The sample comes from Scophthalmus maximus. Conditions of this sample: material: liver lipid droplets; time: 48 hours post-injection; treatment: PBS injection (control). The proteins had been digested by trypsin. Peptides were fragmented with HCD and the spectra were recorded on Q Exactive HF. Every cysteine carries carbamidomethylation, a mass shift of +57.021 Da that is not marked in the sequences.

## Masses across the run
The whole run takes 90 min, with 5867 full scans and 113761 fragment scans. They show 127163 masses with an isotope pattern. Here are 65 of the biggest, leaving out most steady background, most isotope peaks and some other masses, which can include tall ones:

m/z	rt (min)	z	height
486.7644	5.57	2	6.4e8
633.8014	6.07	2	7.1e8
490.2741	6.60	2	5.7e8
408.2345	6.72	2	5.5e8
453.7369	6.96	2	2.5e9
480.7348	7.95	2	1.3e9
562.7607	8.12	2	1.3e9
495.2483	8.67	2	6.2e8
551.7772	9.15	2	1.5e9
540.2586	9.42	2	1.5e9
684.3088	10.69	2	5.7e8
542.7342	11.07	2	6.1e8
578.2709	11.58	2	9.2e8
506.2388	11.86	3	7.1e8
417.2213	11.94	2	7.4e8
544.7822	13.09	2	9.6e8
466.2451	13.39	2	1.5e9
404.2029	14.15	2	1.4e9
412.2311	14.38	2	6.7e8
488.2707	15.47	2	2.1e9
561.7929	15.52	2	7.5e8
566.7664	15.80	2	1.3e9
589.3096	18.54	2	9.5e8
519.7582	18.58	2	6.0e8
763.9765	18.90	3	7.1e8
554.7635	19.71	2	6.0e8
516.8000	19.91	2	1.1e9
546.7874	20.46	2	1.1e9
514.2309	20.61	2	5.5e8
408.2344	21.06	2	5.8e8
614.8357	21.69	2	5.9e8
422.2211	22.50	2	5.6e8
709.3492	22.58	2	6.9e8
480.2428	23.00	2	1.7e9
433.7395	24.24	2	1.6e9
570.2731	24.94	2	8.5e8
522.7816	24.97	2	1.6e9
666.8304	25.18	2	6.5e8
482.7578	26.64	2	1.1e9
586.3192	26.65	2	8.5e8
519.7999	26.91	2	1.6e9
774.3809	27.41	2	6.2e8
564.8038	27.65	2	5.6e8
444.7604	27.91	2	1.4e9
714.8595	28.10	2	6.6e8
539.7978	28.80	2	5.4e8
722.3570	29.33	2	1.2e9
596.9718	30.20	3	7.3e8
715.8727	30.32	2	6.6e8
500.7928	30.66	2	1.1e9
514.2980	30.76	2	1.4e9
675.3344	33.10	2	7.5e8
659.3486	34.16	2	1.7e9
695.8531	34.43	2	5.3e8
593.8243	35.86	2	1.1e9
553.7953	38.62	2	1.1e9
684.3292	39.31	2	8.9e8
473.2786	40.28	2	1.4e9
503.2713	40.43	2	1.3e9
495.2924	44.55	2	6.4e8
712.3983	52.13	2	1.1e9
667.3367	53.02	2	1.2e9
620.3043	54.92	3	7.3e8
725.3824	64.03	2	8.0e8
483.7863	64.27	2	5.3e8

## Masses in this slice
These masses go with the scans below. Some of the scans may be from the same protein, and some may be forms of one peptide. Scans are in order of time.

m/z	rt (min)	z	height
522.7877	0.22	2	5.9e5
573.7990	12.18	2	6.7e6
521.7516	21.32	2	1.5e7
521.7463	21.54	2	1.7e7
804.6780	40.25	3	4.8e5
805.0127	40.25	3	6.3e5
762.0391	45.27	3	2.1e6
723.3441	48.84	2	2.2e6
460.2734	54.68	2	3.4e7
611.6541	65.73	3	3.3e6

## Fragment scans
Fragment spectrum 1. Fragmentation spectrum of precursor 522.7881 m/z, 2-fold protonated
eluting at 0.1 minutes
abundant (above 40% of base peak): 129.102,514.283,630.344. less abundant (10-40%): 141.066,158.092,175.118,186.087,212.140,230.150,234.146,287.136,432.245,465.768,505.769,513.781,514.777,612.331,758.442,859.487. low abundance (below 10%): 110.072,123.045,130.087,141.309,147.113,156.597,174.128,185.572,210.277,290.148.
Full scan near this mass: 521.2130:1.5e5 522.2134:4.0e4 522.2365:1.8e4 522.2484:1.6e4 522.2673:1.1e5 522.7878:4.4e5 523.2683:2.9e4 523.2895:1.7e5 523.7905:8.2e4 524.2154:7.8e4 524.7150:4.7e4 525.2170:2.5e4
Leading candidate: NATKPTPTSK, probability 99%
Peak annotations: 129.10 y1-H2O+ | 130.09 y1-NH3+ | 147.11 y1+ | 158.09 a2+ | 186.09 b2+ | 212.14 internal-TK-H2O | 230.15 internal-TK | 234.15 y2+ | 287.14 b3+ | 432.25 y4+ | 465.77 y9++ | 513.78 prec-H2O++ | 612.33 y6-H2O+ | 630.34 y6+ | 758.44 y7+ | 859.49 y8+

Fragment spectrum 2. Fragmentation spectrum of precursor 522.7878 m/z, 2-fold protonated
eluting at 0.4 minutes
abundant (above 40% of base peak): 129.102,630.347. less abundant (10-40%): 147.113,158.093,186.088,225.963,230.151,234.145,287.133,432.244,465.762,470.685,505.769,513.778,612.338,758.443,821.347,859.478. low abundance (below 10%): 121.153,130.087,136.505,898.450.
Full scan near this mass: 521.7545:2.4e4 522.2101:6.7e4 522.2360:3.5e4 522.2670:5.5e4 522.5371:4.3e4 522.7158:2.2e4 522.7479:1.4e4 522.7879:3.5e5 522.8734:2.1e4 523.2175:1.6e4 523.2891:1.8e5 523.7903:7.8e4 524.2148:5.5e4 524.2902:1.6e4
The same precursor as scan 1 and at about the same time. The peaks in common include that scan's b3+, y1+, y2+, y4+, y6+, y7+, y8+ and y9++.
Leading candidate: NATKPTPTSK, probability 99%
Peak annotations: 129.10 y1-H2O+ | 130.09 y1-NH3+ | 147.11 y1+ | 158.09 a2+ | 186.09 b2+ | 230.15 internal-TK | 234.15 y2+ | 287.13 b3+ | 432.24 y4+ | 465.76 y9++ | 513.78 prec-H2O++ | 612.34 y6-H2O+ | 630.35 y6+ | 758.44 y7+ | 859.48 y8+ | 898.45 b9+

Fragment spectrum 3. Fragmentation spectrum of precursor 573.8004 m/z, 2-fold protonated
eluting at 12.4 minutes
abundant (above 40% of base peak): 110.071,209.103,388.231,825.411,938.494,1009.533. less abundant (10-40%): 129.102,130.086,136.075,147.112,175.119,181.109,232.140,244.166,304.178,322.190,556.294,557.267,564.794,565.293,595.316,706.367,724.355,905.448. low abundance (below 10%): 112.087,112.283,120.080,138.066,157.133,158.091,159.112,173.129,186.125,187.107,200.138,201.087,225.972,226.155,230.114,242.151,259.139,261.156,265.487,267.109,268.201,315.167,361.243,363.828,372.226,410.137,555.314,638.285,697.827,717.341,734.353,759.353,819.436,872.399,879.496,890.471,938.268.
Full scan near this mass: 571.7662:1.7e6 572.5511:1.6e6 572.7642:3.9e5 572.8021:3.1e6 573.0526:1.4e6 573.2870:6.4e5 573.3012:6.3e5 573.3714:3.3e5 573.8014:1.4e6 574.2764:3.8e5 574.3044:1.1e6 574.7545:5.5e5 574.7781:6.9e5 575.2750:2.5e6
Leading candidate: HAITETAFTR, probability 99%
Peak annotations: 110.07 imm(H) | 112.09 imm(R-NH3) | 120.08 imm(F) | 158.09 y1-NH3+ | 175.12 y1+ | 181.11 a2+ | 209.10 b2+ | 259.14 y2-NH3+ | 304.18 b3-H2O+ | 322.19 b3+ | 564.79 prec-H2O++ | 565.29 prec-H2O++ 13C | 595.32 y5+ | 825.41 y7+ | 938.49 y8+ | 1009.53 y9+

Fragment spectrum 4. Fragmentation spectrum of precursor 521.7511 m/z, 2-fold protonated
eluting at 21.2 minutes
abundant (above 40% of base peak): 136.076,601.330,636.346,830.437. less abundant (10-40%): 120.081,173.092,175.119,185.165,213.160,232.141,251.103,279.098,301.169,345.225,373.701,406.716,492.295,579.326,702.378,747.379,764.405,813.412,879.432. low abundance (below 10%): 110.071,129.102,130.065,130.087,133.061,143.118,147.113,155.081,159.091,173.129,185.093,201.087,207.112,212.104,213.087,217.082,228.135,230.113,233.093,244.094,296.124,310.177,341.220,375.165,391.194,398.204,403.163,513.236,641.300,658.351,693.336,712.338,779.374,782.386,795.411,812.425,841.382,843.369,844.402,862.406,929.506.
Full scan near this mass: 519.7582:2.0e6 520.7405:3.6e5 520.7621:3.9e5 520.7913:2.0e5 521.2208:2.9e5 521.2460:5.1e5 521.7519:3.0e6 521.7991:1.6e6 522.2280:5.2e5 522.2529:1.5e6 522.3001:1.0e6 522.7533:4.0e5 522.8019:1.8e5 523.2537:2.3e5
Leading candidate: YDQGSFLGR, probability 99%
Peak annotations: 120.08 imm(F) | 136.08 imm(Y) | 175.12 y1+ | 232.14 y2+ | 244.09 internal-DQ | 251.10 a2+ | 279.10 b2+ | 345.23 y3+ | 373.70 y7-H2O++ | 492.30 y4+ | 513.24 prec-NH3++ | 579.33 y5+ | 636.35 y6+ | 747.38 y7-NH3+ | 764.41 y7+ | 862.41 y8-NH3+ | 879.43 y8+
Another precursor seems to contribute: LVQTPLTDR (2+, m/z 521.80): 213.16 b2+ | 341.22 b3+ | 391.19 y3+ | 601.33 y5+ | 702.38 y6+ | 830.44 y7+ | 929.51 y8+

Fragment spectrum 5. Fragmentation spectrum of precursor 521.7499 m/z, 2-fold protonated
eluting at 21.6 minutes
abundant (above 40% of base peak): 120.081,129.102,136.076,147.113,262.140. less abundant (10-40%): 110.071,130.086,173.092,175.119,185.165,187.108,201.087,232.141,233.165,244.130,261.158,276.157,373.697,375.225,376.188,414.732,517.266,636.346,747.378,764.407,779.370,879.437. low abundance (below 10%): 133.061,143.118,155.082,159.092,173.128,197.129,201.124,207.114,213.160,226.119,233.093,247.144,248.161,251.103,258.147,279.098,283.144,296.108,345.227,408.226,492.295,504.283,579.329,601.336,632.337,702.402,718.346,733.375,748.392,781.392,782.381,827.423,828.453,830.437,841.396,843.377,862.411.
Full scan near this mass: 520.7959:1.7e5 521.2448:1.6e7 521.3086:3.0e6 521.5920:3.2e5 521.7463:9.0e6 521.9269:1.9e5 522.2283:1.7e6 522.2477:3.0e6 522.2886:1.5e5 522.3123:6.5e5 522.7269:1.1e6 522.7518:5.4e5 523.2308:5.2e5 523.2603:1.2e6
Same precursor as scan 4 and at about the same time. Recurring here: scan 4's y1+, y2+, y3+, y4+, y5+, y6+, y7+ and y8+.
Leading candidate: YDQGSFLGR, probability 99%
Peak annotations: 120.08 imm(F) | 136.08 imm(Y) | 175.12 y1+ | 232.14 y2+ | 251.10 a2+ | 279.10 b2+ | 345.23 y3+ | 373.70 y7-H2O++ | 492.30 y4+ | 579.33 y5+ | 636.35 y6+ | 747.38 y7-NH3+ | 764.41 y7+ | 862.41 y8-NH3+ | 879.44 y8+

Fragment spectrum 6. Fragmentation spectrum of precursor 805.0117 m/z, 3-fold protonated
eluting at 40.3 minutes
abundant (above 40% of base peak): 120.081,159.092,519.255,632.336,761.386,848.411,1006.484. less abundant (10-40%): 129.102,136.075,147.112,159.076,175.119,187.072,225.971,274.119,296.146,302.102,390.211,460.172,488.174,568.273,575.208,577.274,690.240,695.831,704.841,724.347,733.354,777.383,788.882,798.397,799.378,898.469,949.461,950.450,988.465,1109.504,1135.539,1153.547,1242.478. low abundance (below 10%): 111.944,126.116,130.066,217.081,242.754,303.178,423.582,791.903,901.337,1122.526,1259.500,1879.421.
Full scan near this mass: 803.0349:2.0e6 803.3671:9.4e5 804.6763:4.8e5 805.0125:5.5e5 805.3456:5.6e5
Leading candidate: GEDWSDEQGPSAFGTSELESQR isolated at M+1, probability 95%
Peak annotations: 120.08 imm(F) | 159.08 a2+ | 159.09 imm(W) | 175.12 y1+ | 187.07 b2+ | 217.08 internal-SE | 274.12 internal-WS | 302.10 b3+ | 303.18 y2+ | 390.21 y3+ | 460.17 internal-SDEQ | 488.17 b4+ | 519.26 y4+ | 568.27 y10-H2O++ | 575.21 b5+ | 577.27 y10++ | 632.34 y5+ | 690.24 b6+ | 695.83 y13-H2O++ | 704.84 y13++ | 724.35 y14-H2O++ | 733.35 y14++ | 761.39 y6+ | 848.41 y7+ | 949.46 y8+ | 988.47 y9-H2O+ | 1006.48 y9+ | 1135.54 y10-H2O+ | 1153.55 y10+ | 1242.48 b12-NH3+ | 1259.50 b12+

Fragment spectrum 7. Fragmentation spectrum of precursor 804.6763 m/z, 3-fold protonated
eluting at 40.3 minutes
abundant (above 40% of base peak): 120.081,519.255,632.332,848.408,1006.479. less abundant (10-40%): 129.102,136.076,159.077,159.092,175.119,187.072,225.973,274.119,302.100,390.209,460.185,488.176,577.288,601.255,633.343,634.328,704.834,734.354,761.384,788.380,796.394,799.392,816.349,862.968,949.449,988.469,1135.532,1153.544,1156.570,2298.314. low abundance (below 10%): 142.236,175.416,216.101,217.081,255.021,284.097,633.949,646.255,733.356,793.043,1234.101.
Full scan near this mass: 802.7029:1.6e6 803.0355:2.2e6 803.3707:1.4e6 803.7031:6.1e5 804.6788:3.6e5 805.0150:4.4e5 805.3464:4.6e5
Leading candidate: GEDWSDEQGPSAFGTSELESQR, probability 99%
Peak annotations: 120.08 imm(F) | 159.08 a2+ | 159.09 imm(W) | 175.12 y1+ | 187.07 b2+ | 217.08 internal-SE | 274.12 internal-WS | 302.10 b3+ | 390.21 y3+ | 460.19 a4+ | 488.18 b4+ | 519.26 y4+ | 577.29 y10++ | 632.33 y5+ | 704.83 y13++ | 733.36 y14++ | 761.38 y6+ | 788.38 y15-H2O++ | 848.41 y7+ | 949.45 y8+ | 988.47 y9-H2O+ | 1006.48 y9+ | 1135.53 y10-H2O+ | 1153.54 y10+

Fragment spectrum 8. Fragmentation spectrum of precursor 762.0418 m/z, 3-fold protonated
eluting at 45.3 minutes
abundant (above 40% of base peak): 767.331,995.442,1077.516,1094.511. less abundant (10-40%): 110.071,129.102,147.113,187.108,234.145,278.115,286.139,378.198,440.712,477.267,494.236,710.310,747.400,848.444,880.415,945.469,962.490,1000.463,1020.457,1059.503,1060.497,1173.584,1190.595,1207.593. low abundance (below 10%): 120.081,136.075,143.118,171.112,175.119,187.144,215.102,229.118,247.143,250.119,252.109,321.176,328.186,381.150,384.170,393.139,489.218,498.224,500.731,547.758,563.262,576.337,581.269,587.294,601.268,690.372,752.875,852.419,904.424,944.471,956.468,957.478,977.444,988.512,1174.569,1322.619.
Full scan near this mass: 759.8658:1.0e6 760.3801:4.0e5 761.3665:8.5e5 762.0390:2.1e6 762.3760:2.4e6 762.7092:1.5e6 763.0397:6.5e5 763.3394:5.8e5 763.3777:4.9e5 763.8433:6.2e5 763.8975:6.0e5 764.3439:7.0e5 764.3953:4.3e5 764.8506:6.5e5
Leading candidate: HNELSEGIDVLDNTGNVVGSSK, probability 99%
Peak annotations: 110.07 imm(H) | 129.10 y1-H2O+ | 143.12 internal-GI-CO | 147.11 y1+ | 171.11 internal-GI | 187.11 internal-DV-CO | 215.10 internal-DV | 229.12 internal-ID | 234.15 y2+ | 252.11 b2+ | 286.14 internal-GID | 321.18 y3+ | 328.19 internal-IDV | 378.20 y4+ | 381.15 b3+ | 384.17 b7++ | 440.71 b8++ | 477.27 y5+ | 489.22 b9-H2O++ | 494.24 b4+ | 498.22 b9++ | 547.76 b10++ | 563.26 b5-H2O+ | 576.34 y6+ | 581.27 b5+ | 587.29 y12-NH3++ | 690.37 y7+ | 710.31 b6+ | 747.40 y8+ | 767.33 b7+ | 848.44 y9+ | 852.42 y17++ | 880.42 b8+ | 904.42 b17++ | 944.47 y10-H2O+ | 945.47 y10-NH3+ | 962.49 y10+ | 995.44 b9+ | 1059.50 y11-H2O+ | 1060.50 y11-NH3+ | 1077.52 y11+ | 1094.51 b10+ | 1190.60 y12+ | 1207.59 b11+ | 1322.62 b12+

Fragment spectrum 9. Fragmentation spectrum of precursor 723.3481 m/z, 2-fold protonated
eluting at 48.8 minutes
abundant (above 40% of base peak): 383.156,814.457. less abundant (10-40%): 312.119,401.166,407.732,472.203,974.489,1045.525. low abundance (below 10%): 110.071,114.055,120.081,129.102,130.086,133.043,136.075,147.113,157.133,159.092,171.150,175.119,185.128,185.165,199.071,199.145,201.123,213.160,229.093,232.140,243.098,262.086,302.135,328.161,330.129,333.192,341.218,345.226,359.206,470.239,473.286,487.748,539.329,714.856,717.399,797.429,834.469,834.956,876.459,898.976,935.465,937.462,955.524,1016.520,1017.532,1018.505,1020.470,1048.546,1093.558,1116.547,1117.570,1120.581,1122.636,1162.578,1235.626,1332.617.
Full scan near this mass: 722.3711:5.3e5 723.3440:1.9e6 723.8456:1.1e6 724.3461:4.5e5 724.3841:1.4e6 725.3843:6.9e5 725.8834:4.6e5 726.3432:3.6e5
Leading candidate: [Acetyl]-AESAACPPFQLGR, probability 99%
Peak annotations: 114.06 b1+ | 120.08 imm(F) | 133.04 imm(C(cam)) | 175.12 y1+ | 232.14 y2+ | 243.10 b2+ | 302.14 a3+ | 312.12 b3-H2O+ | 330.13 b3+ | 345.23 y3+ | 359.21 y6++ | 383.16 b4-H2O+ | 401.17 b4+ | 407.73 y7++ | 470.24 internal-PPFQ | 472.20 b5+ | 473.29 y4+ | 487.75 y8++ | 717.40 y6+ | 797.43 y7-NH3+ | 814.46 y7+ | 974.49 y8+ | 1045.53 y9+

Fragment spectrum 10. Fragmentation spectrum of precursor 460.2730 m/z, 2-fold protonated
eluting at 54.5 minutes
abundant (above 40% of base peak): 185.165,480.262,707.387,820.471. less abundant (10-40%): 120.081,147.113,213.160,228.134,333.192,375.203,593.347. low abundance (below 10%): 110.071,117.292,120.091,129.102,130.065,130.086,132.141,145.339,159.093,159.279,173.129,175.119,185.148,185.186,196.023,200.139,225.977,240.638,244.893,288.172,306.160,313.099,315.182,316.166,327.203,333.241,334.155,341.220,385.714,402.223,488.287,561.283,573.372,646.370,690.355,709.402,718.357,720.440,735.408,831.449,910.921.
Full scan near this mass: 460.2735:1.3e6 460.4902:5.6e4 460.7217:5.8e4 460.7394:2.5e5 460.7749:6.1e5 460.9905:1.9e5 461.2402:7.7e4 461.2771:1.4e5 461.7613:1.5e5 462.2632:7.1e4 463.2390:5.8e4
Leading candidate: VLNIFWK, probability 99%
Peak annotations: 120.08 imm(F) | 129.10 y1-H2O+ | 130.09 y1-NH3+ | 147.11 y1+ | 159.09 imm(W) | 185.17 a2+ | 200.14 internal-LN-CO | 213.16 b2+ | 228.13 internal-LN | 306.16 internal-FW-CO | 315.18 y2-H2O+ | 316.17 y2-NH3+ | 327.20 b3+ | 333.19 y2+ | 334.16 internal-FW | 341.22 internal-LNI | 375.20 internal-NIF | 402.22 y6-NH3++ | 480.26 y3+ | 488.29 internal-LNIF | 561.28 internal-NIFW | 593.35 y4+ | 690.36 y5-NH3+ | 707.39 y5+ | 820.47 y6+

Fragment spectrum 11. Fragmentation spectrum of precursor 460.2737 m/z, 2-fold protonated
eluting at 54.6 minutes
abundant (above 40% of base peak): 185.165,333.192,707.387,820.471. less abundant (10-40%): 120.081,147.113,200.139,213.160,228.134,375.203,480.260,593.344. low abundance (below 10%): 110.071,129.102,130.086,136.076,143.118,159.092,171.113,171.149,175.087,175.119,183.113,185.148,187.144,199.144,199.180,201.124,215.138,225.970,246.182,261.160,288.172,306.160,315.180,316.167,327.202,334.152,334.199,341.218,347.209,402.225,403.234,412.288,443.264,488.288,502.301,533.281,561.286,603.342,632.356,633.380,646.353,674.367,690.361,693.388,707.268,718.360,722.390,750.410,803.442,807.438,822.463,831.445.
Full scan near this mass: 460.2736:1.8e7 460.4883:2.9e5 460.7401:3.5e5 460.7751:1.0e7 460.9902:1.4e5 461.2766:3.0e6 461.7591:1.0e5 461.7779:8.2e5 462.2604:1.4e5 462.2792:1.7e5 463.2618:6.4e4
Same precursor as scan 10 and at about the same time. The peaks in common include that scan's b2+, b3+, y1+, y2+, y3+, y4+, y5+ and y6+.
Leading candidate: VLNIFWK, probability 99%
Peak annotations: 120.08 imm(F) | 129.10 y1-H2O+ | 130.09 y1-NH3+ | 147.11 y1+ | 159.09 imm(W) | 185.17 a2+ | 200.14 internal-LN-CO | 213.16 b2+ | 228.13 internal-LN | 261.16 internal-IF | 315.18 y2-H2O+ | 316.17 y2-NH3+ | 327.20 b3+ | 333.19 y2+ | 341.22 internal-LNI | 375.20 internal-NIF | 402.23 y6-NH3++ | 480.26 y3+ | 488.29 internal-LNIF | 561.29 internal-NIFW | 593.34 y4+ | 690.36 y5-NH3+ | 707.39 y5+ | 803.44 y6-NH3+ | 820.47 y6+

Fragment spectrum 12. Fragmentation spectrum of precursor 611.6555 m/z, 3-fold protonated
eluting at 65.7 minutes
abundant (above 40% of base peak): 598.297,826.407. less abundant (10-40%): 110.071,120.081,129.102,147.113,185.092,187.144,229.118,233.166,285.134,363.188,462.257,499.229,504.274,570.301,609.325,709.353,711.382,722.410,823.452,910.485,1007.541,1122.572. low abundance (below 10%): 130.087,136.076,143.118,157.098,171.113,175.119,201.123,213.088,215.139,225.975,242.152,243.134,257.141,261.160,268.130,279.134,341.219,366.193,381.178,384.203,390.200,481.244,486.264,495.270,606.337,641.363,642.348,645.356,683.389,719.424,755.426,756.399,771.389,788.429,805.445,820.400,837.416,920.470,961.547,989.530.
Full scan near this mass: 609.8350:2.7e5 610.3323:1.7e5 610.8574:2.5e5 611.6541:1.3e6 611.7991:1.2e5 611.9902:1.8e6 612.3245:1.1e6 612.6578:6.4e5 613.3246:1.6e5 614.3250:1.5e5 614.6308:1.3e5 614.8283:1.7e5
Leading candidate: HFVDVIDPSTLFVSEK, probability 99%
Peak annotations: 110.07 imm(H) | 120.08 imm(F) | 129.10 y1-H2O+ | 130.09 y1-NH3+ | 147.11 y1+ | 157.10 internal-PS-CO | 185.09 internal-PS | 201.12 internal-ID-CO | 213.09 internal-DP | 229.12 internal-ID | 233.17 internal-LF-CO | 257.14 a2+ | 261.16 internal-LF | 285.13 b2+ | 363.19 y3+ | 366.19 b3-H2O+ | 384.20 b3+ | 462.26 y4+ | 495.27 y9-H2O++ | 499.23 b4+ | 504.27 y9++ | 570.30 a5+ | 598.30 b5+ | 609.33 y5+ | 645.36 internal-PSTLFV | 683.39 a6+ | 711.38 b6+ | 722.41 y6+ | 805.45 y7-H2O+ | 823.45 y7+ | 826.41 b7+ | 910.49 y8+ | 989.53 y9-H2O+ | 1007.54 y9+ | 1122.57 y10+
Another precursor seems to contribute: TLQGLEIELQSQLSM[Oxidation]K (3+, m/z 611.99): 215.14 b2+ | 381.18 y3+ | 642.35 b6+ | 709.35 y6+ | 755.43 b7+ | 837.42 y7+

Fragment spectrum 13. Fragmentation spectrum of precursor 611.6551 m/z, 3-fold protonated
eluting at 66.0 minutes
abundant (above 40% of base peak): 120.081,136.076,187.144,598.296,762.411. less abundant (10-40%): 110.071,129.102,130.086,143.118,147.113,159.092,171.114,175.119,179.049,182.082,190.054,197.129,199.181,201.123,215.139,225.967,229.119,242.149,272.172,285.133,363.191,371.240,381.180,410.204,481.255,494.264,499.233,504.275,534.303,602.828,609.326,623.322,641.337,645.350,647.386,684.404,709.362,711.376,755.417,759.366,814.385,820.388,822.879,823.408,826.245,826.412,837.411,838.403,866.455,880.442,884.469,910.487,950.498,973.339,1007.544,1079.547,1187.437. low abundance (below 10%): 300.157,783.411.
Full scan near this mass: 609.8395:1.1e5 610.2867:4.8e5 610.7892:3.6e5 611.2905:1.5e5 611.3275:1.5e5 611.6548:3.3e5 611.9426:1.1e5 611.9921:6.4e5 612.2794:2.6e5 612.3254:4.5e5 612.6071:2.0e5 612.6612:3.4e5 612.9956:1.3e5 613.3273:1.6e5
Same precursor as scan 12 and at about the same time. Shared peaks include that scan's b6+, b7+, y1+, y3+, y5+, y8+, y9+ and y9++.
Leading candidate: HFVDVIDPSTLFVSEK, probability 99%
Peak annotations: 110.07 imm(H) | 120.08 imm(F) | 129.10 y1-H2O+ | 130.09 y1-NH3+ | 147.11 y1+ | 285.13 b2+ | 363.19 y3+ | 499.23 b4+ | 504.28 y9++ | 598.30 b5+ | 609.33 y5+ | 711.38 b6+ | 826.41 b7+ | 910.49 y8+ | 1007.54 y9+

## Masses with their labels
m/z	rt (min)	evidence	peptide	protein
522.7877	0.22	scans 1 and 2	NATKPTPTSK	Sidoreflexin (A0A2U9C5E4)
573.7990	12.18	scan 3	HAITETAFTR	Sidoreflexin (A0A2U9C5E4)
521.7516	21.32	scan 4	YDQGSFLGR	Sidoreflexin (A0A2U9C5E4)
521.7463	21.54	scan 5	YDQGSFLGR	Sidoreflexin (A0A2U9C5E4)
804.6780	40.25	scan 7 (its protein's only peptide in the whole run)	GEDWSDEQGPSAFGTSELESQR	Ectonucleotide pyrophosphatase/phosphodiesterase family member 3-like (A0A6A4RTN1) (rests on one peptide)
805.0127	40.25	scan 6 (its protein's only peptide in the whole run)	GEDWSDEQGPSAFGTSELESQR isolated at M+1	Ectonucleotide pyrophosphatase/phosphodiesterase family member 3-like (A0A6A4RTN1) (rests on one peptide)
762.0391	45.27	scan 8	HNELSEGIDVLDNTGNVVGSSK	Sidoreflexin (A0A2U9C5E4)
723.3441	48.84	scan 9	[Acetyl]-AESAACPPFQLGR	Sidoreflexin (A0A2U9C5E4)
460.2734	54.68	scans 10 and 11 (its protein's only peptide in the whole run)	VLNIFWK	Citrate transport protein (A0A8D3BYG8) (rests on one peptide)
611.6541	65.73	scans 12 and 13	HFVDVIDPSTLFVSEK	Sidoreflexin (A0A2U9C5E4)

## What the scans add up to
- Scans 1, 2, 3, 4, 5, 8, 9, 12 and 13: 6 peptides of Sidoreflexin (SMAX5B_009432, A0A2U9C5E4). These scans cover residues 2-14, 17-25, 28-43, 138-147, 206-227 and 232-241 of its 325 residues.